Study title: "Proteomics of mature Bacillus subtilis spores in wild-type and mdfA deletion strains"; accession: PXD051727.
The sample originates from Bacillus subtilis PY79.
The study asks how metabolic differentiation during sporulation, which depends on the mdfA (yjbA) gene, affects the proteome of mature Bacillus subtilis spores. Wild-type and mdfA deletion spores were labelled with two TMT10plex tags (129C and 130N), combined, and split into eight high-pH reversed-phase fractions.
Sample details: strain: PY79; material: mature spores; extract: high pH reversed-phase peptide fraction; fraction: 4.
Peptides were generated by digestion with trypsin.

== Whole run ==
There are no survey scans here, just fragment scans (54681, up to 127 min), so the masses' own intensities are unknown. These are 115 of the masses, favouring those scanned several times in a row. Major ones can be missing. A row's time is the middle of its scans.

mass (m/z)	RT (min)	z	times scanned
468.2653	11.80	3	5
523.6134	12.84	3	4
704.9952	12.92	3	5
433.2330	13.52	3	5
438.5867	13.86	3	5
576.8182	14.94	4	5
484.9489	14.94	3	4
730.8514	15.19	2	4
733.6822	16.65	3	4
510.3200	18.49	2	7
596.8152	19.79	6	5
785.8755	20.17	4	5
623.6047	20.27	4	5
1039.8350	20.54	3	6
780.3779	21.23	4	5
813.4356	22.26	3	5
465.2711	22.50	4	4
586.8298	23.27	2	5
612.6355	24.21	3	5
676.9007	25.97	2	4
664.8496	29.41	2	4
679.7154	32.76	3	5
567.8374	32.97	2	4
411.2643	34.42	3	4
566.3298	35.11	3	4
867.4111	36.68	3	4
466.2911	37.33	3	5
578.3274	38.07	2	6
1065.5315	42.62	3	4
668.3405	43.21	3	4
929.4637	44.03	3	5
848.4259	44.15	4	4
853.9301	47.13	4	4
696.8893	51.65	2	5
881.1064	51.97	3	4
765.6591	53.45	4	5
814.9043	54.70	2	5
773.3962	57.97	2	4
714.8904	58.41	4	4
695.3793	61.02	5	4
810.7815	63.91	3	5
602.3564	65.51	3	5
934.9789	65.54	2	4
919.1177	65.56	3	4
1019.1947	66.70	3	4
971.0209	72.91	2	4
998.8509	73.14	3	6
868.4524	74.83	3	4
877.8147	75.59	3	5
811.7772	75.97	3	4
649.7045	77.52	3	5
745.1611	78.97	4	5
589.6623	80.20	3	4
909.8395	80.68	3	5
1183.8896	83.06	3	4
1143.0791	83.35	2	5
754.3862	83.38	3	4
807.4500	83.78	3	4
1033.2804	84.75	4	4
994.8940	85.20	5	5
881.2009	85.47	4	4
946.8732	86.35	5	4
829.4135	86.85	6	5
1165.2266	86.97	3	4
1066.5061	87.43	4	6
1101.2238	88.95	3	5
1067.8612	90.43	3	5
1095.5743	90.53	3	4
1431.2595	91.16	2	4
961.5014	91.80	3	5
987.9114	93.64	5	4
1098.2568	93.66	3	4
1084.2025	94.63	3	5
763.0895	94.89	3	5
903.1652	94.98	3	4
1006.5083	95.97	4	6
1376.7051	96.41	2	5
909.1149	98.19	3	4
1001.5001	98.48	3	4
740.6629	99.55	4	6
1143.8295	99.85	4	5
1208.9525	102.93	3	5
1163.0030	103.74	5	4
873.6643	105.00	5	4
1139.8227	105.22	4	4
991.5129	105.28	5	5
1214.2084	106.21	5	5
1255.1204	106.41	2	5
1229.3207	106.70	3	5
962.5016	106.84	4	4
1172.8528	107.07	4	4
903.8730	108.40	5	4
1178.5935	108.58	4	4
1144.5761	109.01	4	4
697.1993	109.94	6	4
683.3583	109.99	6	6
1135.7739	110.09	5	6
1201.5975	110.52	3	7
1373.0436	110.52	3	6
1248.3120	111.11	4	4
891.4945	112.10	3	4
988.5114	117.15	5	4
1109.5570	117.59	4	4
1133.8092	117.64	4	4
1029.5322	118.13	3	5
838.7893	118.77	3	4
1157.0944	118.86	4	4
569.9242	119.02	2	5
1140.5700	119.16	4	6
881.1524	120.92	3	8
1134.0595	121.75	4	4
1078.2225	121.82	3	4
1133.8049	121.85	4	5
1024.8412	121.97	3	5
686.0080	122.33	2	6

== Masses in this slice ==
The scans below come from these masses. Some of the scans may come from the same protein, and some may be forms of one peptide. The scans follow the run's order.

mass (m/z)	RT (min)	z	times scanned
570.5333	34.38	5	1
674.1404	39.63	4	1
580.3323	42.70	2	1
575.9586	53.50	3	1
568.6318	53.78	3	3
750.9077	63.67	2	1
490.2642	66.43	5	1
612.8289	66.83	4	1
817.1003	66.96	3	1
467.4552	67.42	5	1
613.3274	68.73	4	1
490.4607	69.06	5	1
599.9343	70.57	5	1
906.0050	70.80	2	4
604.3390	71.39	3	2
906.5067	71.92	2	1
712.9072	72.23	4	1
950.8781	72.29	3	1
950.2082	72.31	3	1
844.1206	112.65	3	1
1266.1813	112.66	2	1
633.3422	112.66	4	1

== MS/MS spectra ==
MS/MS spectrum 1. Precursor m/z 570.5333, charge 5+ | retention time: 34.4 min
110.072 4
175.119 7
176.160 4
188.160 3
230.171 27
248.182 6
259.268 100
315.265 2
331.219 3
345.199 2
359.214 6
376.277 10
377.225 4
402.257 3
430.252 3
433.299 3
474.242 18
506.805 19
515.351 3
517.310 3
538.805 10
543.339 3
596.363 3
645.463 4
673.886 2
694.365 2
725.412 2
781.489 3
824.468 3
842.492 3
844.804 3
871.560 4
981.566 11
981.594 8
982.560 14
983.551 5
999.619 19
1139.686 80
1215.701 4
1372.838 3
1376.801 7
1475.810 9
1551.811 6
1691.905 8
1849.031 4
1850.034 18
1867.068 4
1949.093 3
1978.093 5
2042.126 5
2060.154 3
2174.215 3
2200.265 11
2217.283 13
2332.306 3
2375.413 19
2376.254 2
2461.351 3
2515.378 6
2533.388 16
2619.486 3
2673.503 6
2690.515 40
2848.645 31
Ion assignments: 175.119 (y1 +R) | 645.463 (y3 +IK[TMT6plex]) | 871.560 (y5 +PE) | 999.619 (y6 +Q) | 1215.701 (y8 +TD) | 1475.810 (y10 +PY) | 2375.413 (y14) | 359.214 (b1 +[TMT6plex]-E) | 474.242 (b2 +N[Deamidated]) | 1850.034 (b10) | 1978.093 (b11 +Q) | 515.351 (y2-NH3) | 331.219 (a1) | 2848.645 (precursor) | 230.171 (cleaved tag)
Candidate: [TMT6plex]-EN[Deamidated]QGK[TMT6plex]K[TMT6plex]PYTDQPEIK[TMT6plex]R
Match probability: 0.99
Competing matches: -
From: Uncharacterized zinc protease YmfH (ymfH, O31766)

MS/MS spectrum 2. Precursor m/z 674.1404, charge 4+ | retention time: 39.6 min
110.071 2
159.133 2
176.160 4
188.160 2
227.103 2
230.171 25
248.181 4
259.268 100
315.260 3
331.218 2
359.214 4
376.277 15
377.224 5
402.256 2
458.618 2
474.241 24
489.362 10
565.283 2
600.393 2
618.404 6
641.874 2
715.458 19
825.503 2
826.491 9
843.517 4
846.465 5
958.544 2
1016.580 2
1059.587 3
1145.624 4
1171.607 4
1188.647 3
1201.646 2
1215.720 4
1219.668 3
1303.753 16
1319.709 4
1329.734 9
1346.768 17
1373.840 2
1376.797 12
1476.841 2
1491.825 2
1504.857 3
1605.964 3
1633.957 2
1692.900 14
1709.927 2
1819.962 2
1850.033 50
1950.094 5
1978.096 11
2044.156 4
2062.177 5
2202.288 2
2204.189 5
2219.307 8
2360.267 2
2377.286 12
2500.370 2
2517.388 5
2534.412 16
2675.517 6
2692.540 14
Ion assignments: 376.277 (y1 +K[TMT6plex]) | 489.362 (y2 +I) | 618.404 (y3 +E) | 715.458 (y4 +P) | 843.517 (y5 +Q) | 958.544 (y6 +D) | 1059.587 (y7 +T) | 1319.709 (y9 +PY) | 2219.307 (y13) | 359.214 (b1 +[TMT6plex]-E) | 474.241 (b2 +N[Deamidated]) | 1016.580 (b5 +QGK[TMT6plex]) | 1373.840 (b6 +K[TMT6plex]) | 458.618 (b6^3+) | 1633.957 (b8 +PY) | 1850.033 (b10 +TD) | 1978.096 (b11 +Q) | 2204.189 (b13 +PE) | 600.393 (y3-H2O) | 825.503 (y5-H2O) | 826.491 (y5-NH3) | 2202.288 (y13-NH3) | 331.218 (a1) | 1605.964 (a8) | 1950.094 (a11) | 1346.768 (precursor^2+) | 2692.540 (precursor) | 230.171 (cleaved tag)
Candidate: [TMT6plex]-EN[Deamidated]QGK[TMT6plex]K[TMT6plex]PYTDQPEIK[TMT6plex] as its M+1 isotope
Match probability: 0.90
Competing matches: -
From: Uncharacterized zinc protease YmfH (ymfH, O31766)

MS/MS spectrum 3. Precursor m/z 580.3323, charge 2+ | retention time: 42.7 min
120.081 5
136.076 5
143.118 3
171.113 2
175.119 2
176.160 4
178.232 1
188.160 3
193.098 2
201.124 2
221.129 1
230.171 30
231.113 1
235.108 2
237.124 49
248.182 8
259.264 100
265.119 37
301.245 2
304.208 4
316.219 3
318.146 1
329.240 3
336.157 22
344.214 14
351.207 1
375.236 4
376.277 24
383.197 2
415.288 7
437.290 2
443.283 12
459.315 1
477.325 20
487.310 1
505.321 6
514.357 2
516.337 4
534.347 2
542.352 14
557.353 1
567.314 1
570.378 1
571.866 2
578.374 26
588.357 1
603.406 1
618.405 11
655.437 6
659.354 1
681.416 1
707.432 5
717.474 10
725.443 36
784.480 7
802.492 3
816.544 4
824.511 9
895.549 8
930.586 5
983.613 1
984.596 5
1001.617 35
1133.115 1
Ion assignments: 376.277 (y1 +K[TMT6plex]) | 477.325 (y2 +T) | 578.374 (y3 +T) | 725.443 (y4 +F) | 824.511 (y5 +V) | 895.549 (y6 +A) | 265.119 (b2 +TY) | 336.157 (b3 +A) | 459.315 (y2-H2O) | 707.432 (y4-H2O) | 318.146 (b3-H2O) | 237.124 (a2) | 143.118 (AV-CO internal) | 171.113 (AV internal) | 235.108 (YA internal) | 120.081 (imm(F)) | 136.076 (imm(Y)) | 230.171 (cleaved tag)
Candidate: TYAVFTTK[TMT6plex]
Match probability: 0.99
Competing matches: -
From: Uncharacterized zinc protease YmfH (ymfH, O31766)

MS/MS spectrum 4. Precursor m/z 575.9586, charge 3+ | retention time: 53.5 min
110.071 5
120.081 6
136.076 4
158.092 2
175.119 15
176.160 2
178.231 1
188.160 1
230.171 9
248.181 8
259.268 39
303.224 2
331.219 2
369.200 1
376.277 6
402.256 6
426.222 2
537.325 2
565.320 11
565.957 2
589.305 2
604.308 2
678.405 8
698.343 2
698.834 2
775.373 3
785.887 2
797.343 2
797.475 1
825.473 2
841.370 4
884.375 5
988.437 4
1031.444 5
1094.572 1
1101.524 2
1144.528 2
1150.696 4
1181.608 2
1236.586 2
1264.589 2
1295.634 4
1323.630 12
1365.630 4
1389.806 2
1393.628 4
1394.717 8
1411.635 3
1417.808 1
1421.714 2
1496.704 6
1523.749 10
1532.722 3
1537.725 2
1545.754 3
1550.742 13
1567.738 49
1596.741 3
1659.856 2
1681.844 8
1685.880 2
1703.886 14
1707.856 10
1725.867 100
Ion assignments: -
Candidate: no confident match

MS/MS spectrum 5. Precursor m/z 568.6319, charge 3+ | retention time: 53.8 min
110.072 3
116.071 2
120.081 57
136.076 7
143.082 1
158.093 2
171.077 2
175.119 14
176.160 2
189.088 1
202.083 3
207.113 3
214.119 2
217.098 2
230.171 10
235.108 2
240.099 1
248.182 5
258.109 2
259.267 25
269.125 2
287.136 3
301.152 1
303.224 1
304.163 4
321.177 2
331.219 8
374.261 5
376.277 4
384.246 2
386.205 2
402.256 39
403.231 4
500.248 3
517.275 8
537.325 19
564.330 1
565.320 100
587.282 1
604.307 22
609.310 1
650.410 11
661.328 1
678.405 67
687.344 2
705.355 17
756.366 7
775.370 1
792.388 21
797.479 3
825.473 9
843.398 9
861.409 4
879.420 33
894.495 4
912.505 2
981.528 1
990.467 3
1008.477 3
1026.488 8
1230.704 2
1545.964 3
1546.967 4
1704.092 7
Ion assignments: 175.119 (y1 +R) | 304.163 (y2 +E) | 403.231 (y3 +V) | 517.275 (y4 +N) | 604.307 (y5 +S) | 705.355 (y6 +T) | 792.388 (y7 +S) | 879.420 (y8 +S) | 1026.488 (y9 +F) | 687.344 (y12^2+ +AYL) | 331.219 (b1 +[TMT6plex]-T) | 402.256 (b2 +A) | 565.320 (b3 +Y) | 678.405 (b4 +L) | 825.473 (b5 +F) | 912.505 (b6 +S) | 158.093 (y1-NH3) | 287.136 (y2-NH3) | 386.205 (y3-NH3) | 500.248 (y4-NH3) | 587.282 (y5-NH3) | 861.409 (y8-H2O) | 1008.477 (y9-H2O) | 384.246 (b2-H2O) | 894.495 (b6-H2O) | 981.528 (b7-H2O) | 303.224 (a1) | 374.261 (a2) | 537.325 (a3) | 650.410 (a4) | 797.479 (a5) | 171.077 (ST-H2O internal) | 189.088 (ST internal) | 202.083 (SN internal) | 207.113 (AY-CO internal) | 214.119 (NV internal) | 235.108 (AY internal) | 301.152 (SNV internal) | 120.081 (imm(F)) | 136.076 (imm(Y)) | 230.171 (cleaved tag)
Candidate: [TMT6plex]-TAYLFSSTSNVER
Match probability: 0.99
Competing matches: -
From: Uncharacterized zinc protease YmfH (ymfH, O31766)

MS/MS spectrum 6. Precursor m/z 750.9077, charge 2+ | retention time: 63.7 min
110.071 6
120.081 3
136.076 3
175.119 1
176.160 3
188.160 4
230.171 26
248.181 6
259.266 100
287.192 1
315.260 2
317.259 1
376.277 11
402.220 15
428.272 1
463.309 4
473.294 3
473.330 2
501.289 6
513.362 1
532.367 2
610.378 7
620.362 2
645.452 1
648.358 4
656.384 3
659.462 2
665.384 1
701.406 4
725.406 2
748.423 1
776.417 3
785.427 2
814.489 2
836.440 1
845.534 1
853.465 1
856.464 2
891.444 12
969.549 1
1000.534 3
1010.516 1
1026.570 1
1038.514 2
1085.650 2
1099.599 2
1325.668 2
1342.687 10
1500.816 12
Ion assignments: 376.277 (y1 +K[TMT6plex]) | 463.309 (y2 +S) | 610.378 (y3 +F) | 725.406 (y4 +D) | 853.465 (y5 +Q) | 1000.534 (y6 +F) | 1099.599 (y7 +V) | 287.192 (b1 +[TMT6plex]-G) | 402.220 (b2 +D) | 501.289 (b3 +V) | 648.358 (b4 +F) | 776.417 (b5 +Q) | 891.444 (b6 +D) | 1038.514 (b7 +F) | 836.440 (y5-NH3) | 473.294 (a3) | 620.362 (a4) | 748.423 (a5) | 1010.516 (a7) | 1500.816 (precursor) | 120.081 (imm(F)) | 230.171 (cleaved tag)
Candidate: [TMT6plex]-GDVFQDFSK[TMT6plex]
Match probability: 0.99
Competing matches: -
From: Uncharacterized zinc protease YmfH (ymfH, O31766)

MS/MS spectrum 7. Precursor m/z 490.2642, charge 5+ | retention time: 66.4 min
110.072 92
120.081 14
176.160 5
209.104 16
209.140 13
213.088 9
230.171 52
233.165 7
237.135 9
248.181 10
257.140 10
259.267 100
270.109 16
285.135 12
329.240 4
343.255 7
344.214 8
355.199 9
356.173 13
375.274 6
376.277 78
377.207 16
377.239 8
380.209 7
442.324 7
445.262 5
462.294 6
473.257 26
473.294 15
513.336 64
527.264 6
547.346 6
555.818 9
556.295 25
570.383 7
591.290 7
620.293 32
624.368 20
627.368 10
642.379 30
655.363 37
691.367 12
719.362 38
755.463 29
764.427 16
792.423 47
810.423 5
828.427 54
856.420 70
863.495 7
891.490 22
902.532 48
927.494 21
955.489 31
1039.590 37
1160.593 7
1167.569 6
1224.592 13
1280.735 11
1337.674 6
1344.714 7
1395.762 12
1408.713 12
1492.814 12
Ion assignments: 376.277 (y1 +K[TMT6plex]) | 513.336 (y2 +H) | 642.379 (y3 +E) | 755.463 (y4 +L) | 902.532 (y5 +F) | 1039.590 (y6 +H) | 555.818 (y7^2+ +A) | 1280.735 (y9 +GI) | 1395.762 (y10 +D) | 1492.814 (y11 +P) | 344.214 (b1 +[TMT6plex]-N) | 473.257 (b2 +E) | 620.293 (b3 +M[Oxidation]) | 719.362 (b4 +V) | 856.420 (b5 +H) | 955.489 (b6 +V) | 1167.569 (b8 +PD) | 1224.592 (b9 +G) | 1337.674 (b10 +I) | 1408.713 (b11 +A) | 624.368 (y3-H2O) | 556.295 (b3-CH4SO) | 655.363 (b4-CH4SO) | 792.423 (b5-CH4SO) | 891.490 (b6-CH4SO) | 1160.593 (b9-CH4SO) | 1344.714 (b11-CH4SO) | 445.262 (a2) | 691.367 (a4) | 828.427 (a5) | 927.494 (a6) | 209.104 (AH internal) | 209.140 (VH-CO internal) | 213.088 (PD internal) | 237.135 (VH internal) | 257.140 (HF-CO internal) | 270.109 (PDG internal) | 285.135 (HF internal) | 356.173 (AHF internal) | 527.264 (HFLE internal) | 591.290 (PDGIAH internal) | 110.072 (imm(H)) | 120.081 (imm(F)) | 230.171 (cleaved tag)
Candidate: [TMT6plex]-NEM[Oxidation]VHVPDGIAHFLEHK[TMT6plex]
Match probability: 0.99
Competing matches: -
From: Uncharacterized zinc protease YmfH (ymfH, O31766)

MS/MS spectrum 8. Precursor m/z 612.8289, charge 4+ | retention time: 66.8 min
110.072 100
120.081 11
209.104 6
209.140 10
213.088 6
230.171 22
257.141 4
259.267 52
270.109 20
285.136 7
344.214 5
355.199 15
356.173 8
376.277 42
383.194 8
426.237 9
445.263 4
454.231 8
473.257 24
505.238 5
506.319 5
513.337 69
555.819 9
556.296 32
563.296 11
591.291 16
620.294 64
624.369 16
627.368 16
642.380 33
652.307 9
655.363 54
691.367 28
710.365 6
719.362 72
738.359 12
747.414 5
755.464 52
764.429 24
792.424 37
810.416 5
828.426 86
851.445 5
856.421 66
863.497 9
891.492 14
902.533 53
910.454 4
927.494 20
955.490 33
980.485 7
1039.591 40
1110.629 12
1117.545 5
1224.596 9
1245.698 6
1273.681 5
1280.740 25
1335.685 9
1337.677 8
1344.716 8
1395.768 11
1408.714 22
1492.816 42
Ion assignments: 376.277 (y1 +K[TMT6plex]) | 513.337 (y2 +H) | 642.380 (y3 +E) | 755.464 (y4 +L) | 902.533 (y5 +F) | 1039.591 (y6 +H) | 1110.629 (y7 +A) | 555.819 (y7^2+) | 1280.740 (y9 +GI) | 1395.768 (y10 +D) | 1492.816 (y11 +P) | 344.214 (b1 +[TMT6plex]-N) | 473.257 (b2 +E) | 620.294 (b3 +M[Oxidation]) | 719.362 (b4 +V) | 856.421 (b5 +H) | 955.490 (b6 +V) | 1224.596 (b9 +PDG) | 1337.677 (b10 +I) | 1408.714 (b11 +A) | 624.369 (y3-H2O) | 556.296 (b3-CH4SO) | 655.363 (b4-CH4SO) | 792.424 (b5-CH4SO) | 891.492 (b6-CH4SO) | 1273.681 (b10-CH4SO) | 1344.716 (b11-CH4SO) | 445.263 (a2) | 691.367 (a4) | 828.426 (a5) | 927.494 (a6) | 209.104 (AH internal) | 213.088 (PD internal) | 257.141 (HF-CO internal) | 270.109 (PDG internal) | 285.136 (HF internal) | 356.173 (AHF internal) | 383.194 (PDGI internal) | 454.231 (PDGIA internal) | 591.291 (PDGIAH internal) | 110.072 (imm(H)) | 120.081 (imm(F)) | 230.171 (cleaved tag)
Candidate: [TMT6plex]-NEM[Oxidation]VHVPDGIAHFLEHK[TMT6plex] as its M+1 isotope
Match probability: 0.99
Competing matches: -
From: Uncharacterized zinc protease YmfH (ymfH, O31766)

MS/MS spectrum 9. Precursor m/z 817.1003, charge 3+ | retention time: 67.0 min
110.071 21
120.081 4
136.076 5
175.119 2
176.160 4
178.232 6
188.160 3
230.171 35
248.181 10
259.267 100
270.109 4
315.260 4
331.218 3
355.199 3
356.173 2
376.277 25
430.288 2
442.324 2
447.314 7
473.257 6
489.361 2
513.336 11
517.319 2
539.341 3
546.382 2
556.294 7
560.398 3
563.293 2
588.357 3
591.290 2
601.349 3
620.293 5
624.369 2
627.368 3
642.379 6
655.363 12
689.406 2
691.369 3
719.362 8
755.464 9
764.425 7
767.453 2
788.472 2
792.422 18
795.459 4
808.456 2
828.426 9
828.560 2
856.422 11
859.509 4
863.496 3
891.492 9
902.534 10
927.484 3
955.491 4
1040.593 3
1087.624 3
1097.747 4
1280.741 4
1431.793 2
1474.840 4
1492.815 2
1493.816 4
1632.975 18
Ion assignments: 376.277 (y1 +K[TMT6plex]) | 513.336 (y2 +H) | 642.379 (y3 +E) | 755.464 (y4 +L) | 902.534 (y5 +F) | 1280.741 (y9) | 1492.815 (y11 +PD) | 473.257 (b2 +[TMT6plex]-NE) | 620.293 (b3 +M[Oxidation]) | 719.362 (b4 +V) | 856.422 (b5 +H) | 955.491 (b6 +V) | 624.369 (y3-H2O) | 556.294 (b3-CH4SO) | 655.363 (b4-CH4SO) | 792.422 (b5-CH4SO) | 891.492 (b6-CH4SO) | 691.369 (a4) | 828.426 (a5) | 270.109 (PDG internal) | 356.173 (AHF internal) | 591.290 (PDGIAH internal) | 110.071 (imm(H)) | 120.081 (imm(F)) | 230.171 (cleaved tag) | 1493.816 (y11 13C)
Candidate: [TMT6plex]-NEM[Oxidation]VHVPDGIAHFLEHK[TMT6plex] as its M+2 isotope
Match probability: 0.99
Competing matches: -
From: Uncharacterized zinc protease YmfH (ymfH, O31766)

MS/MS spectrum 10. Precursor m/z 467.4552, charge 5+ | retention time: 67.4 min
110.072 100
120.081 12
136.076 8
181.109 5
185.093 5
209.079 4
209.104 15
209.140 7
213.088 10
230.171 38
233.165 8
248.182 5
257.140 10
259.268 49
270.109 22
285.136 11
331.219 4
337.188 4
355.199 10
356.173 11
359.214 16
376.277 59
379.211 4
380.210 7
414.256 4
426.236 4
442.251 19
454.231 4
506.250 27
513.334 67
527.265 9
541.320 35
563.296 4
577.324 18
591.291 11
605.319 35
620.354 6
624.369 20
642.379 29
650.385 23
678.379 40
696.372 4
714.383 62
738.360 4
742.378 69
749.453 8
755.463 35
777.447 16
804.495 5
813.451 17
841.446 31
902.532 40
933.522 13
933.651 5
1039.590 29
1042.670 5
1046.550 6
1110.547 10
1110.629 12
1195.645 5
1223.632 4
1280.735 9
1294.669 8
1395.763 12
Compared with scan 7, the neutral mass is about 114.05 Da lighter. Recurring here: scan 7's y1, y2, y3, y4, y5, y6, y9 and y10. Shifted by that mass: that scan's b2 to 359.214 (b1 here), b3 to 506.250 (b2 here), b4 to 605.319 (b3 here), b5 to 742.378 (b4 here), b6 to 841.446 (b5 here).
Ion assignments: 376.277 (y1 +K[TMT6plex]) | 513.334 (y2 +H) | 642.379 (y3 +E) | 755.463 (y4 +L) | 902.532 (y5 +F) | 1039.590 (y6 +H) | 1110.629 (y7 +A) | 1280.735 (y9 +GI) | 1395.763 (y10 +D) | 359.214 (b1 +[TMT6plex]-E) | 506.250 (b2 +M[Oxidation]) | 605.319 (b3 +V) | 742.378 (b4 +H) | 841.446 (b5 +V) | 527.265 (b7^2+ +PD) | 1110.547 (b8 +G) | 1223.632 (b9 +I) | 1294.669 (b10 +A) | 624.369 (y3-H2O) | 442.251 (b2-CH4SO) | 541.320 (b3-CH4SO) | 678.379 (b4-CH4SO) | 777.447 (b5-CH4SO) | 1046.550 (b8-CH4SO) | 331.219 (a1) | 577.324 (a3) | 714.383 (a4) | 813.451 (a5) | 1195.645 (a9) | 181.109 (AH-CO internal) | 185.093 (PD-CO internal) | 209.104 (AH internal) | 213.088 (PD internal) | 257.140 (HF-CO internal) | 270.109 (PDG internal) | 285.136 (HF internal) | 356.173 (AHF internal) | 379.211 (GIAH internal) | 454.231 (PDGIA internal) | 591.291 (PDGIAH internal) | 110.072 (imm(H)) | 120.081 (imm(F)) | 230.171 (cleaved tag)
Candidate: [TMT6plex]-EM[Oxidation]VHVPDGIAHFLEHK[TMT6plex]
Match probability: 0.99
Competing matches: -
From: Uncharacterized zinc protease YmfH (ymfH, O31766)

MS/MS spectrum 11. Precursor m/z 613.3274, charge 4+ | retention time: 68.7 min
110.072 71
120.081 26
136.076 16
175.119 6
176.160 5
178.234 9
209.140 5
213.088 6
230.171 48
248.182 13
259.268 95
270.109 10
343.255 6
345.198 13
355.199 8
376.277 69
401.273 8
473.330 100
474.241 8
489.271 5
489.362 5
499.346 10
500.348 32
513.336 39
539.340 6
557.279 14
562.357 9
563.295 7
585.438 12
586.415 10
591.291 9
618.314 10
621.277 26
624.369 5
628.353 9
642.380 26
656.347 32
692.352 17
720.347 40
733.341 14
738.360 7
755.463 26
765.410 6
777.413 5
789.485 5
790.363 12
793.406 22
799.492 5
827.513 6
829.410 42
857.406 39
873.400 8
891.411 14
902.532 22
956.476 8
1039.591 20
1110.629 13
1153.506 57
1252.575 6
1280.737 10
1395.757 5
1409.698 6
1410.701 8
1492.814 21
Ion assignments: 376.277 (y1 +K[TMT6plex]) | 513.336 (y2 +H) | 642.380 (y3 +E) | 755.463 (y4 +L) | 902.532 (y5 +F) | 1039.591 (y6 +H) | 1110.629 (y7 +A) | 1280.737 (y9 +GI) | 1395.757 (y10 +D) | 1492.814 (y11 +P) | 345.198 (b1 +[TMT6plex]-N[Deamidated]) | 474.241 (b2 +E) | 621.277 (b3 +M[Oxidation]) | 720.347 (b4 +V) | 857.406 (b5 +H) | 956.476 (b6 +V) | 1409.698 (b11) | 624.369 (y3-H2O) | 557.279 (b3-CH4SO) | 656.347 (b4-CH4SO) | 793.406 (b5-CH4SO) | 692.352 (a4) | 829.410 (a5) | 213.088 (PD internal) | 270.109 (PDG internal) | 591.291 (PDGIAH internal) | 110.072 (imm(H)) | 120.081 (imm(F)) | 230.171 (cleaved tag) | 1410.701 (b11 13C)
Candidate: [TMT6plex]-N[Deamidated]EM[Oxidation]VHVPDGIAHFLEHK[TMT6plex] as its M+2 isotope
Match probability: 0.90
Competing matches: -
From: Uncharacterized zinc protease YmfH (ymfH, O31766)

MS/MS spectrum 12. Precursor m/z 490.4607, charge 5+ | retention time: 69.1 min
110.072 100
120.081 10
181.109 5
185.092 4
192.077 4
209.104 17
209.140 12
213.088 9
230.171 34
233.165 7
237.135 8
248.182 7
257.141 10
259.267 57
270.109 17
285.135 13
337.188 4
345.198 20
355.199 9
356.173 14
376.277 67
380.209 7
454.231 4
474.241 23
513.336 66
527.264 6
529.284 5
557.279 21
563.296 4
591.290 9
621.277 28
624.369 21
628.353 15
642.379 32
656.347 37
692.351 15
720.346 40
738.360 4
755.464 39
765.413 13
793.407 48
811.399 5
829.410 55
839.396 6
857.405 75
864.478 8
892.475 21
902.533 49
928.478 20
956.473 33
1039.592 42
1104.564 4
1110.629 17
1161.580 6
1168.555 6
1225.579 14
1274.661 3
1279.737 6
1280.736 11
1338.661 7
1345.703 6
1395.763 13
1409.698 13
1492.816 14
Compared with scan 7, the neutral mass is about 0.98 Da heavier. Recurring here: that scan's y2, y3, y4, y5, y6, y9, y10 and y11. Moved by the same mass: that scan's b1 to 345.198, b2 to 474.241, b3 to 621.277, b4 to 720.346, b5 to 857.405.
Ion assignments: 376.277 (y1 +K[TMT6plex]) | 513.336 (y2 +H) | 642.379 (y3 +E) | 755.464 (y4 +L) | 902.533 (y5 +F) | 1039.592 (y6 +H) | 1110.629 (y7 +A) | 1280.736 (y9 +GI) | 1395.763 (y10 +D) | 1492.816 (y11 +P) | 345.198 (b1 +[TMT6plex]-N[Deamidated]) | 474.241 (b2 +E) | 621.277 (b3 +M[Oxidation]) | 720.346 (b4 +V) | 857.405 (b5 +H) | 956.473 (b6 +V) | 527.264 (b7^2+ +P) | 1168.555 (b8 +D) | 1225.579 (b9 +G) | 1338.661 (b10 +I) | 1409.698 (b11 +A) | 624.369 (y3-H2O) | 557.279 (b3-CH4SO) | 656.347 (b4-CH4SO) | 793.407 (b5-CH4SO) | 839.396 (b5-H2O) | 892.475 (b6-CH4SO) | 1161.580 (b9-CH4SO) | 1274.661 (b10-CH4SO) | 1345.703 (b11-CH4SO) | 692.351 (a4) | 829.410 (a5) | 928.478 (a6) | 181.109 (AH-CO internal) | 185.092 (PD-CO internal) | 209.104 (AH internal) | 209.140 (VH-CO internal) | 213.088 (PD internal) | 237.135 (VH internal) | 257.141 (HF-CO internal) | 270.109 (PDG internal) | 285.135 (HF internal) | 356.173 (AHF internal) | 454.231 (PDGIA internal) | 591.290 (PDGIAH internal) | 110.072 (imm(H)) | 120.081 (imm(F)) | 230.171 (cleaved tag)
Candidate: [TMT6plex]-N[Deamidated]EM[Oxidation]VHVPDGIAHFLEHK[TMT6plex]
Match probability: 0.99
Competing matches: -
From: Uncharacterized zinc protease YmfH (ymfH, O31766)

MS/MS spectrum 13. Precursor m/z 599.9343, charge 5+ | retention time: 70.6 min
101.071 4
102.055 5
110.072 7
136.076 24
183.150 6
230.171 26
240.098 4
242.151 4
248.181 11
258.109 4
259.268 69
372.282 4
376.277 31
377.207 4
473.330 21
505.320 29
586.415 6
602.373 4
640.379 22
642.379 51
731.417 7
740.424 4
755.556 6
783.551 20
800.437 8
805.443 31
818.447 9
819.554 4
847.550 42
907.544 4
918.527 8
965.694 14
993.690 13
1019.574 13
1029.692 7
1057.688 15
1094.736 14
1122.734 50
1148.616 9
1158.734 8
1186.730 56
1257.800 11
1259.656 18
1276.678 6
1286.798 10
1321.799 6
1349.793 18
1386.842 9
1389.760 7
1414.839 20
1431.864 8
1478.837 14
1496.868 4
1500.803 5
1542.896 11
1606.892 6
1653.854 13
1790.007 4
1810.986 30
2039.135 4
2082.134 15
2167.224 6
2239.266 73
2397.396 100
Ion assignments: 376.277 (y1 +K[TMT6plex]) | 505.320 (y2 +E) | 642.379 (y3 +H) | 805.443 (y4 +Y) | 918.527 (y5 +L) | 1019.574 (y6 +T) | 1148.616 (y7 +E) | 1276.678 (y8 +Q) | 1389.760 (y9 +L) | 377.207 (b1 +[TMT6plex]-M[Oxidation]) | 847.550 (b3 +IK[TMT6plex]) | 1057.688 (b5 +PI) | 1186.730 (b6 +E) | 1349.793 (b7 +Y) | 1478.837 (b8 +E) | 1606.892 (b9 +Q) | 1259.656 (y8-NH3) | 1500.803 (y10-NH3) | 783.551 (b3-CH4SO) | 993.690 (b5-CH4SO) | 1122.734 (b6-CH4SO) | 1414.839 (b8-CH4SO) | 1542.896 (b9-CH4SO) | 819.554 (a3) | 1029.692 (a5) | 1158.734 (a6) | 1321.799 (a7) | 101.071 (imm(Q)) | 102.055 (imm(E)) | 110.072 (imm(H)) | 136.076 (imm(Y)) | 230.171 (cleaved tag)
Candidate: [TMT6plex]-M[Oxidation]IK[TMT6plex]PIEYEQLQETLYHEK[TMT6plex]
Match probability: 0.99
Competing matches: -
From: Uncharacterized zinc protease YmfH (ymfH, O31766)

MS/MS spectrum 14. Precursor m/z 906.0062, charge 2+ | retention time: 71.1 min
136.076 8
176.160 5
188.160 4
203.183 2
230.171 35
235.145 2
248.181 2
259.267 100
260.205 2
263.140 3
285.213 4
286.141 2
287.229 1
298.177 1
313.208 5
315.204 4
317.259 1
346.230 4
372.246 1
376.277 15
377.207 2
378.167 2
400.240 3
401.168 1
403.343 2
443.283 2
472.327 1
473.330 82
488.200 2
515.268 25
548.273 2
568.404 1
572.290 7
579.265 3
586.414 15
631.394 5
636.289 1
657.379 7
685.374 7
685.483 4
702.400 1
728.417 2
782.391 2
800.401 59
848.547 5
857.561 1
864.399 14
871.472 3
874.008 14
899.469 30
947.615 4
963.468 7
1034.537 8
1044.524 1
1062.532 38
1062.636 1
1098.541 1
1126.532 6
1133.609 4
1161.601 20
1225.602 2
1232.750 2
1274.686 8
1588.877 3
Ion assignments: 376.277 (y1 +K[TMT6plex]) | 473.330 (y2 +P) | 586.414 (y3 +L) | 685.483 (y4 +V) | 848.547 (y5 +Y) | 947.615 (y6 +V) | 1062.636 (y7 +D) | 1232.750 (y9 +GL) | 377.207 (b1 +[TMT6plex]-M[Oxidation]) | 579.265 (b3 +SN[Deamidated]) | 636.289 (b4 +G) | 864.399 (b6 +LD) | 963.468 (b7 +V) | 1126.532 (b8 +Y) | 1225.602 (b9 +V) | 568.404 (y3-H2O) | 400.240 (b2-CH4SO) | 515.268 (b3-CH4SO) | 572.290 (b4-CH4SO) | 685.374 (b5-CH4SO) | 800.401 (b6-CH4SO) | 899.469 (b7-CH4SO) | 1062.532 (b8-CH4SO) | 1161.601 (b9-CH4SO) | 1274.686 (b10-CH4SO) | 1098.541 (a8) | 874.008 (precursor-CH4SO^2+) | 286.141 (N[Deamidated]GL internal) | 378.167 (DVY internal) | 401.168 (N[Deamidated]GLD internal) | 136.076 (imm(Y)) | 230.171 (cleaved tag)
Candidate: [TMT6plex]-M[Oxidation]SN[Deamidated]GLDVYVLPK[TMT6plex]
Match probability: 0.95
Competing matches: -
From: Uncharacterized zinc protease YmfH (ymfH, O31766)

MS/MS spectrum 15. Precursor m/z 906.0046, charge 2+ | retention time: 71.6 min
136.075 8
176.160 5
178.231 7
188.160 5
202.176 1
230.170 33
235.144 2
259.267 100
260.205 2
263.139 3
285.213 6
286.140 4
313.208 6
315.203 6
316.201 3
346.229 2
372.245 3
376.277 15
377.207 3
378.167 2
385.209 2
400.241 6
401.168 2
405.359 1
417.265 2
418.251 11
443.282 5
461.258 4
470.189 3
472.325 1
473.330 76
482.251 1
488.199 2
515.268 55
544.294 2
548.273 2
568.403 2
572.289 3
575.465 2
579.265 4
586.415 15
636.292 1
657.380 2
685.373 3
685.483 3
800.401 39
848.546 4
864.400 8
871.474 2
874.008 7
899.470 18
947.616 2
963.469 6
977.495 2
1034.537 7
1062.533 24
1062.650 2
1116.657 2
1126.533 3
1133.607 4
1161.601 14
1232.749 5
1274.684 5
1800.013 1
The same precursor as scan 14. Shared peaks include that scan's y1, y2, y3, y4, y5, y6, y7 and y9.
Ion assignments: 376.277 (y1 +K[TMT6plex]) | 473.330 (y2 +P) | 586.415 (y3 +L) | 685.483 (y4 +V) | 848.546 (y5 +Y) | 947.616 (y6 +V) | 1062.650 (y7 +D) | 1232.749 (y9 +GL) | 377.207 (b1 +[TMT6plex]-M[Oxidation]) | 579.265 (b3 +SN[Deamidated]) | 636.292 (b4 +G) | 864.400 (b6 +LD) | 963.469 (b7 +V) | 1126.533 (b8 +Y) | 568.403 (y3-H2O) | 400.241 (b2-CH4SO) | 515.268 (b3-CH4SO) | 572.289 (b4-CH4SO) | 685.373 (b5-CH4SO) | 800.401 (b6-CH4SO) | 899.470 (b7-CH4SO) | 1062.533 (b8-CH4SO) | 1161.601 (b9-CH4SO) | 1274.684 (b10-CH4SO) | 874.008 (precursor-CH4SO^2+) | 286.140 (N[Deamidated]GL internal) | 378.167 (DVY internal) | 385.209 (GLDV internal) | 401.168 (N[Deamidated]GLD internal) | 136.075 (imm(Y)) | 230.170 (cleaved tag)
Candidate: [TMT6plex]-M[Oxidation]SN[Deamidated]GLDVYVLPK[TMT6plex]
Match probability: 0.98
Competing matches: -
From: Uncharacterized zinc protease YmfH (ymfH, O31766)

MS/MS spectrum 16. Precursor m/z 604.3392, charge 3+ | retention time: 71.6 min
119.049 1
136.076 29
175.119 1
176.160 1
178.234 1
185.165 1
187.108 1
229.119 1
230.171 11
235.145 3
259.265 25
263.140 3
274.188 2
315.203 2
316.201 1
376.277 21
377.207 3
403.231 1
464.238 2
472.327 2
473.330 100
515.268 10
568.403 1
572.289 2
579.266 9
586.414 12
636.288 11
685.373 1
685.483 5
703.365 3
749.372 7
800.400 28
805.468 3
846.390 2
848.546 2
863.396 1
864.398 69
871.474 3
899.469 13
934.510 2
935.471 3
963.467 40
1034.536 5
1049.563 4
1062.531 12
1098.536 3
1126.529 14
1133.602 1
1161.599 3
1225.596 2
Same neutral mass as scan 15, at another charge and at about the same time. Shared peaks include scan 15's b6, b7, b8, y1, y2, y3, y4 and y5.
Ion assignments: 376.277 (y1 +K[TMT6plex]) | 473.330 (y2 +P) | 586.414 (y3 +L) | 685.483 (y4 +V) | 848.546 (y5 +Y) | 377.207 (b1 +[TMT6plex]-M[Oxidation]) | 464.238 (b2 +S) | 579.266 (b3 +N[Deamidated]) | 636.288 (b4 +G) | 749.372 (b5 +L) | 864.398 (b6 +D) | 963.467 (b7 +V) | 1126.529 (b8 +Y) | 1225.596 (b9 +V) | 568.403 (y3-H2O) | 515.268 (b3-CH4SO) | 572.289 (b4-CH4SO) | 685.373 (b5-CH4SO) | 800.400 (b6-CH4SO) | 846.390 (b6-H2O) | 899.469 (b7-CH4SO) | 1062.531 (b8-CH4SO) | 1161.599 (b9-CH4SO) | 935.471 (a7) | 1098.536 (a8) | 229.119 (LD internal) | 235.145 (VY-CO internal) | 263.140 (VY internal) | 136.076 (imm(Y)) | 230.171 (cleaved tag)
Candidate: [TMT6plex]-M[Oxidation]SN[Deamidated]GLDVYVLPK[TMT6plex]
Match probability: 0.99
Competing matches: -
From: Uncharacterized zinc protease YmfH (ymfH, O31766)

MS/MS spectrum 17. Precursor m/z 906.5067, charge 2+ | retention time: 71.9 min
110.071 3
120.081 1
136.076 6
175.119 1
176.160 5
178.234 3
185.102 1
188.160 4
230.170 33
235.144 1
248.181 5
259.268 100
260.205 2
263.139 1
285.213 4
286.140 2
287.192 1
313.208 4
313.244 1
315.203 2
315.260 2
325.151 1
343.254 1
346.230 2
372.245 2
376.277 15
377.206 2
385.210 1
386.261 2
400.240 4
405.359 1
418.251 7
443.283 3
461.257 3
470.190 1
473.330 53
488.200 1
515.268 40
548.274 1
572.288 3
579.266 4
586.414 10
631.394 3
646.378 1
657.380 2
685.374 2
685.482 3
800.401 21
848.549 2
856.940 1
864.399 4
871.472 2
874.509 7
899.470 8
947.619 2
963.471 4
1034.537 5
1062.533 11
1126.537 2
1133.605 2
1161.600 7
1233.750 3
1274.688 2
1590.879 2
Ion assignments: 376.277 (y1 +K[TMT6plex]) | 473.330 (y2 +P) | 586.414 (y3 +L) | 685.482 (y4 +V) | 848.549 (y5 +Y) | 947.619 (y6 +V) | 377.206 (b1 +[TMT6plex]-M[Oxidation]) | 579.266 (b3 +SN[Deamidated]) | 864.399 (b6 +GLD) | 963.471 (b7 +V) | 1126.537 (b8 +Y) | 400.240 (b2-CH4SO) | 515.268 (b3-CH4SO) | 572.288 (b4-CH4SO) | 685.374 (b5-CH4SO) | 800.401 (b6-CH4SO) | 899.470 (b7-CH4SO) | 1062.533 (b8-CH4SO) | 1161.600 (b9-CH4SO) | 1274.688 (b10-CH4SO) | 286.140 (N[Deamidated]GL internal) | 385.210 (GLDV internal) | 136.076 (imm(Y)) | 230.170 (cleaved tag)
Candidate: [TMT6plex]-M[Oxidation]SN[Deamidated]GLDVYVLPK[TMT6plex] as its M+1 isotope
Match probability: 0.90
Competing matches: -
From: Uncharacterized zinc protease YmfH (ymfH, O31766)

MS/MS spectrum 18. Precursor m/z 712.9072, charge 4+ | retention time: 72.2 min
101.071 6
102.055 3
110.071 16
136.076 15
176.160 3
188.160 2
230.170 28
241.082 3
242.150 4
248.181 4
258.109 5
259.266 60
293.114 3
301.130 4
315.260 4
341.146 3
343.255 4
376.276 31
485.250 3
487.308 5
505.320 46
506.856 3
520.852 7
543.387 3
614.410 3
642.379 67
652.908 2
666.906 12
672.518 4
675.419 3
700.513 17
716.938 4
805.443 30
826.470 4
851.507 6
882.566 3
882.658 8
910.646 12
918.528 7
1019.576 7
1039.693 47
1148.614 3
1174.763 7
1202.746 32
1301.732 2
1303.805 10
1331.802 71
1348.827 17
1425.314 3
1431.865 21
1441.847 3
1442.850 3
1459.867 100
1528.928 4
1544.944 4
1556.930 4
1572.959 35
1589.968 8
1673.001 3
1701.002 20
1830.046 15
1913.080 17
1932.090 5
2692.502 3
Compared with scan 13, this peptide measures about 147.04 Da lighter. Shared peaks include scan 13's y1, y2, y3, y4, y5, y6 and y7. Moved by the same mass: scan 13's b3 to 700.513 (b2 here), b5 to 910.646 (b4 here), b6 to 1039.693 (b5 here), b8 to 1331.802 (b7 here), b9 to 1459.867 (b8 here).
Ion assignments: 376.276 (y1 +K[TMT6plex]) | 505.320 (y2 +E) | 642.379 (y3 +H) | 805.443 (y4 +Y) | 918.528 (y5 +L) | 1019.576 (y6 +T) | 1148.614 (y7 +E) | 343.255 (b1 +[TMT6plex]-I) | 700.513 (b2 +K[TMT6plex]) | 910.646 (b4 +PI) | 1039.693 (b5 +E) | 1331.802 (b7 +YE) | 1459.867 (b8 +Q) | 1701.002 (b10 +LQ) | 1830.046 (b11 +E) | 487.308 (y2-H2O) | 1441.847 (b8-H2O) | 1913.080 (b12-H2O) | 315.260 (a1) | 672.518 (a2) | 882.658 (a4) | 1303.805 (a7) | 1431.865 (a8) | 1673.001 (a10) | 242.150 (QL internal) | 258.109 (EQ internal) | 293.114 (EY internal) | 301.130 (YH internal) | 101.071 (imm(Q)) | 102.055 (imm(E)) | 110.071 (imm(H)) | 136.076 (imm(Y)) | 230.170 (cleaved tag) | 1442.850 (b8-H2O 13C)
Candidate: [TMT6plex]-IK[TMT6plex]PIEYEQLQETLYHEK[TMT6plex]
Match probability: 0.99
Competing matches: -
From: Uncharacterized zinc protease YmfH (ymfH, O31766)

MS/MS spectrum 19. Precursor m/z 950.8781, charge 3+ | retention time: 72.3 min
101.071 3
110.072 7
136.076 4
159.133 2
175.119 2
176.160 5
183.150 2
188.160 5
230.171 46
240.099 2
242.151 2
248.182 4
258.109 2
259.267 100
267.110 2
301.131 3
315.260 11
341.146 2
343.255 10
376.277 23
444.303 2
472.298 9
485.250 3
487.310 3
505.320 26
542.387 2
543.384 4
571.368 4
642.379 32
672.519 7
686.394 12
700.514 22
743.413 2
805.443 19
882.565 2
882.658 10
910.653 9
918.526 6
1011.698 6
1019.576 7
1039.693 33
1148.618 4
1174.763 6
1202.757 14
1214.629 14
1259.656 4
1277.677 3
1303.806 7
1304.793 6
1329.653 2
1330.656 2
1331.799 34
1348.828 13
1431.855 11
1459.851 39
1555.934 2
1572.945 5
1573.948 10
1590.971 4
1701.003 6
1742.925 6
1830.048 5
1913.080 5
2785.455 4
Ion assignments: 376.277 (y1 +K[TMT6plex]) | 505.320 (y2 +E) | 642.379 (y3 +H) | 805.443 (y4 +Y) | 918.526 (y5 +L) | 1019.576 (y6 +T) | 1148.618 (y7 +E) | 343.255 (b1 +[TMT6plex]-I) | 700.514 (b2 +K[TMT6plex]) | 910.653 (b4 +PI) | 1039.693 (b5 +E) | 1202.757 (b6 +Y) | 1331.799 (b7 +E) | 1459.851 (b8 +Q) | 1572.945 (b9 +L) | 1701.003 (b10 +Q) | 1830.048 (b11 +E) | 487.310 (y2-H2O) | 1259.656 (y8-NH3) | 1913.080 (b12-H2O) | 315.260 (a1) | 672.519 (a2) | 882.658 (a4) | 1011.698 (a5) | 1174.763 (a6) | 1303.806 (a7) | 240.099 (EQ-H2O internal) | 242.151 (QL internal) | 258.109 (EQ internal) | 267.110 (HE internal) | 301.131 (YH internal) | 101.071 (imm(Q)) | 110.072 (imm(H)) | 136.076 (imm(Y)) | 230.171 (cleaved tag) | 1573.948 (b9 13C)
Candidate: [TMT6plex]-IK[TMT6plex]PIEYEQLQETLYHEK[TMT6plex] as its M+2 isotope
Match probability: 0.99
Competing matches: -
From: Uncharacterized zinc protease YmfH (ymfH, O31766)

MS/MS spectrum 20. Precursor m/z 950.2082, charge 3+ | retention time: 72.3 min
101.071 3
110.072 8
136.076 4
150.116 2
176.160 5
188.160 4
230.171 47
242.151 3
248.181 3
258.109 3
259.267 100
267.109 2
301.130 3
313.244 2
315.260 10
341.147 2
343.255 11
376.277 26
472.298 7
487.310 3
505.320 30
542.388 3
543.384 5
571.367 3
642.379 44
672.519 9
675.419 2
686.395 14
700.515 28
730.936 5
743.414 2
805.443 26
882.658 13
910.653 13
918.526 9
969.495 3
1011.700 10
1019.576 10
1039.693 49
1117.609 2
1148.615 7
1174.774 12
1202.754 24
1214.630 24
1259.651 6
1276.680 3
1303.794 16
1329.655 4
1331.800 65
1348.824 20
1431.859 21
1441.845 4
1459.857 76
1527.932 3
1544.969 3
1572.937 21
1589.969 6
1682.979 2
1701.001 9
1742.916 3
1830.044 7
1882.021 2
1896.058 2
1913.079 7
Same neutral mass as scan 18, in a different charge state and at about the same time. The peaks in common include scan 18's b11, y1, y2, y3, y4, y5, y6 and y7.
Ion assignments: 376.277 (y1 +K[TMT6plex]) | 505.320 (y2 +E) | 642.379 (y3 +H) | 805.443 (y4 +Y) | 918.526 (y5 +L) | 1019.576 (y6 +T) | 1148.615 (y7 +E) | 1276.680 (y8 +Q) | 343.255 (b1 +[TMT6plex]-I) | 700.515 (b2 +K[TMT6plex]) | 910.653 (b4 +PI) | 1039.693 (b5 +E) | 1202.754 (b6 +Y) | 1331.800 (b7 +E) | 1459.857 (b8 +Q) | 1572.937 (b9 +L) | 1701.001 (b10 +Q) | 1830.044 (b11 +E) | 487.310 (y2-H2O) | 1259.651 (y8-NH3) | 1441.845 (b8-H2O) | 1682.979 (b10-H2O) | 1913.079 (b12-H2O) | 315.260 (a1) | 672.519 (a2) | 882.658 (a4) | 1011.700 (a5) | 1431.859 (a8) | 242.151 (QL internal) | 258.109 (EQ internal) | 267.109 (HE internal) | 301.130 (YH internal) | 101.071 (imm(Q)) | 110.072 (imm(H)) | 136.076 (imm(Y)) | 230.171 (cleaved tag)
Candidate: [TMT6plex]-IK[TMT6plex]PIEYEQLQETLYHEK[TMT6plex]
Match probability: 0.99
Competing matches: -
From: Uncharacterized zinc protease YmfH (ymfH, O31766)

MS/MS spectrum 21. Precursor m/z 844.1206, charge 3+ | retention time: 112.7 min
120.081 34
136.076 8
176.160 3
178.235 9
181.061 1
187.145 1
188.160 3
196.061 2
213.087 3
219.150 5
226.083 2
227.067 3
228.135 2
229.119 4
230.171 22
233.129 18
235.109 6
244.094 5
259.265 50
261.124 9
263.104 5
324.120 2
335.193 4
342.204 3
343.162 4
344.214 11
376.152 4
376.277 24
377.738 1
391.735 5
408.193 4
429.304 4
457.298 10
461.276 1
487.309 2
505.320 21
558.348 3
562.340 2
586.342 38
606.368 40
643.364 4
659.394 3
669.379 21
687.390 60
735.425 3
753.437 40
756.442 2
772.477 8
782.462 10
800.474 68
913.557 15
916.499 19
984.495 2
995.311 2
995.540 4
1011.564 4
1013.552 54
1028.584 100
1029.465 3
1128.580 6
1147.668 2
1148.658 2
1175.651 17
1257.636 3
Ion assignments: 376.277 (y1 +K[TMT6plex]) | 505.320 (y2 +E) | 606.368 (y3 +T) | 753.437 (y4 +F) | 916.499 (y5 +Y) | 1013.552 (y6 +P) | 1128.580 (y7 +D) | 344.214 (b1 +[TMT6plex]-N) | 457.298 (b2 +L) | 586.342 (b3 +E) | 687.390 (b4 +T) | 800.474 (b5 +L) | 913.557 (b6 +I) | 1028.584 (b7 +D) | 1175.651 (b8 +F) | 487.309 (y2-H2O) | 735.425 (y4-H2O) | 995.540 (y6-H2O) | 669.379 (b4-H2O) | 782.462 (b5-H2O) | 1011.564 (b7-NH3) | 429.304 (a2) | 558.348 (a3) | 659.394 (a4) | 772.477 (a5) | 213.087 (DP internal) | 228.135 (VQ internal) | 229.119 (ID internal) | 233.129 (PY-CO internal) | 235.109 (DF-CO internal) | 244.094 (QD internal) | 261.124 (PY internal) | 263.104 (DF internal) | 342.204 (LID internal) | 343.162 (VQD internal) | 376.152 (DPY internal) | 408.193 (PYF internal) | 120.081 (imm(F)) | 136.076 (imm(Y)) | 230.171 (cleaved tag)
Candidate: [TMT6plex]-NLETLIDFVQDPYFTEK[TMT6plex]
Match probability: 0.99
Competing matches: -
From: Uncharacterized zinc protease YmfH (ymfH, O31766)

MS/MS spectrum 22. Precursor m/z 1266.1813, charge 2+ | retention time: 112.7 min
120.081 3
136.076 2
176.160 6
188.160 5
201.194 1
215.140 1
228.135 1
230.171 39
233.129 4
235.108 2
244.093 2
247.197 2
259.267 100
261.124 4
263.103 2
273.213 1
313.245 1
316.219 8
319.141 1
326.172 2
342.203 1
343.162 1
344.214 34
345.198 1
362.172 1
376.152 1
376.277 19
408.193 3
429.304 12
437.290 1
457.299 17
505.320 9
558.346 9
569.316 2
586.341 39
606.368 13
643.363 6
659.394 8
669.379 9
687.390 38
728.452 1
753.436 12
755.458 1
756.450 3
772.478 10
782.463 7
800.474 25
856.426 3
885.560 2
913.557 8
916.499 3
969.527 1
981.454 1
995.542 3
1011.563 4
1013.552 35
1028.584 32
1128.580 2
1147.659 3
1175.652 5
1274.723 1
Ion assignments: 376.277 (y1 +K[TMT6plex]) | 505.320 (y2 +E) | 606.368 (y3 +T) | 753.436 (y4 +F) | 916.499 (y5 +Y) | 1013.552 (y6 +P) | 1128.580 (y7 +D) | 344.214 (b1 +[TMT6plex]-N) | 457.299 (b2 +L) | 586.341 (b3 +E) | 687.390 (b4 +T) | 800.474 (b5 +L) | 913.557 (b6 +I) | 1028.584 (b7 +D) | 1175.652 (b8 +F) | 1274.723 (b9 +V) | 995.542 (y6-H2O) | 569.316 (b3-NH3) | 669.379 (b4-H2O) | 782.463 (b5-H2O) | 1011.563 (b7-NH3) | 316.219 (a1) | 429.304 (a2) | 558.346 (a3) | 659.394 (a4) | 772.478 (a5) | 885.560 (a6) | 1147.659 (a8) | 215.140 (TL internal) | 228.135 (VQ internal) | 233.129 (PY-CO internal) | 235.108 (DF-CO internal) | 244.093 (QD internal) | 261.124 (PY internal) | 263.103 (DF internal) | 342.203 (LID internal) | 343.162 (VQD internal) | 362.172 (DFV internal) | 376.152 (DPY internal) | 408.193 (PYF internal) | 120.081 (imm(F)) | 136.076 (imm(Y)) | 230.171 (cleaved tag)
Candidate: [TMT6plex]-NLETLIDFVQDPYFTEK[TMT6plex] as its M+1 isotope
Match probability: 0.99
Competing matches: -
From: Uncharacterized zinc protease YmfH (ymfH, O31766)

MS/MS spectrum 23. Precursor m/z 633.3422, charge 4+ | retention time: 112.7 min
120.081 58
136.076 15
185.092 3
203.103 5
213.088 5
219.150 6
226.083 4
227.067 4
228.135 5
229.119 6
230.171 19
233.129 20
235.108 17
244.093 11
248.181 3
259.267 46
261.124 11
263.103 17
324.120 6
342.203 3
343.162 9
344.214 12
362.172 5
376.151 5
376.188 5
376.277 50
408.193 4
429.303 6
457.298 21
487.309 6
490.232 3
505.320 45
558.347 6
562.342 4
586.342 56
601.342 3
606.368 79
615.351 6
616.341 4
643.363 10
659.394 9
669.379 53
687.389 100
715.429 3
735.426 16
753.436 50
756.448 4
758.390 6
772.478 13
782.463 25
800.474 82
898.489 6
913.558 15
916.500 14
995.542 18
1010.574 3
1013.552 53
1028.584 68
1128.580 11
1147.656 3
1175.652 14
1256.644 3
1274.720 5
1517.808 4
The same neutral mass as scan 21, at another charge and at about the same time. Recurring here: that scan's b8, y1, y2, y3, y4, y5, y6 and y7.
Ion assignments: 376.277 (y1 +K[TMT6plex]) | 505.320 (y2 +E) | 606.368 (y3 +T) | 753.436 (y4 +F) | 916.500 (y5 +Y) | 1013.552 (y6 +P) | 1128.580 (y7 +D) | 1256.644 (y8 +Q) | 344.214 (b1 +[TMT6plex]-N) | 457.298 (b2 +L) | 586.342 (b3 +E) | 687.389 (b4 +T) | 800.474 (b5 +L) | 913.558 (b6 +I) | 1028.584 (b7 +D) | 1175.652 (b8 +F) | 1274.720 (b9 +V) | 1517.808 (b11 +QD) | 487.309 (y2-H2O) | 735.426 (y4-H2O) | 898.489 (y5-H2O) | 995.542 (y6-H2O) | 669.379 (b4-H2O) | 782.463 (b5-H2O) | 1010.574 (b7-H2O) | 429.303 (a2) | 558.347 (a3) | 659.394 (a4) | 772.478 (a5) | 1147.656 (a8) | 185.092 (DP-CO internal) | 213.088 (DP internal) | 228.135 (VQ internal) | 229.119 (ID internal) | 233.129 (PY-CO internal) | 235.108 (DF-CO internal) | 244.093 (QD internal) | 261.124 (PY internal) | 263.103 (DF internal) | 342.203 (LID internal) | 343.162 (VQD internal) | 362.172 (DFV internal) | 376.151 (DPY internal) | 376.188 (IDF internal) | 408.193 (PYF internal) | 490.232 (DFVQ internal) | 120.081 (imm(F)) | 136.076 (imm(Y)) | 230.171 (cleaved tag)
Candidate: [TMT6plex]-NLETLIDFVQDPYFTEK[TMT6plex]
Match probability: 0.99
Competing matches: -
From: Uncharacterized zinc protease YmfH (ymfH, O31766)

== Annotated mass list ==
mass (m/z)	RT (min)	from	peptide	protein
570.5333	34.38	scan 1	[TMT6plex]-EN[Deamidated]QGK[TMT6plex]K[TMT6plex]PYTDQPEIK[TMT6plex]R	ymfH
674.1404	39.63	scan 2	[TMT6plex]-EN[Deamidated]QGK[TMT6plex]K[TMT6plex]PYTDQPEIK[TMT6plex] as its M+1 isotope	ymfH
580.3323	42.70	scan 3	TYAVFTTK[TMT6plex]	ymfH
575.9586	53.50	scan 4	no label	-
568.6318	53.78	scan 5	[TMT6plex]-TAYLFSSTSNVER	ymfH
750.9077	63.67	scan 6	[TMT6plex]-GDVFQDFSK[TMT6plex]	ymfH
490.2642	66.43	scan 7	[TMT6plex]-NEM[Oxidation]VHVPDGIAHFLEHK[TMT6plex]	ymfH
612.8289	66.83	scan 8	[TMT6plex]-NEM[Oxidation]VHVPDGIAHFLEHK[TMT6plex] as its M+1 isotope	ymfH
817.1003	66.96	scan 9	[TMT6plex]-NEM[Oxidation]VHVPDGIAHFLEHK[TMT6plex] as its M+2 isotope	ymfH
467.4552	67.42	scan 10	[TMT6plex]-EM[Oxidation]VHVPDGIAHFLEHK[TMT6plex]	ymfH
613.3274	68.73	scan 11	[TMT6plex]-N[Deamidated]EM[Oxidation]VHVPDGIAHFLEHK[TMT6plex] as its M+2 isotope	ymfH
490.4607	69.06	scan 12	[TMT6plex]-N[Deamidated]EM[Oxidation]VHVPDGIAHFLEHK[TMT6plex]	ymfH
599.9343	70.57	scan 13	[TMT6plex]-M[Oxidation]IK[TMT6plex]PIEYEQLQETLYHEK[TMT6plex]	ymfH
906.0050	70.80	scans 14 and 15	[TMT6plex]-M[Oxidation]SN[Deamidated]GLDVYVLPK[TMT6plex]	ymfH
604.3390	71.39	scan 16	[TMT6plex]-M[Oxidation]SN[Deamidated]GLDVYVLPK[TMT6plex]	ymfH
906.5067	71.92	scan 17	[TMT6plex]-M[Oxidation]SN[Deamidated]GLDVYVLPK[TMT6plex] as its M+1 isotope	ymfH
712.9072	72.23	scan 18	[TMT6plex]-IK[TMT6plex]PIEYEQLQETLYHEK[TMT6plex]	ymfH
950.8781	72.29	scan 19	[TMT6plex]-IK[TMT6plex]PIEYEQLQETLYHEK[TMT6plex] as its M+2 isotope	ymfH
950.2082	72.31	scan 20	[TMT6plex]-IK[TMT6plex]PIEYEQLQETLYHEK[TMT6plex]	ymfH
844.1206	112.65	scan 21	[TMT6plex]-NLETLIDFVQDPYFTEK[TMT6plex]	ymfH
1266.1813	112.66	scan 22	[TMT6plex]-NLETLIDFVQDPYFTEK[TMT6plex] as its M+1 isotope	ymfH
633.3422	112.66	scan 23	[TMT6plex]-NLETLIDFVQDPYFTEK[TMT6plex]	ymfH

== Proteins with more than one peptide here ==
- Scans 1, 2, 3, 5, 6, 7, 8, 9, 10, 11, 12, 13, 14, 15, 16, 17, 18, 19, 20, 21, 22 and 23: 11 peptides of Uncharacterized zinc protease YmfH (ymfH, O31766). These scans cover residues 1-30, 36-43, 57-73, 80-88, 102-131 and 220-235 of its 428 residues.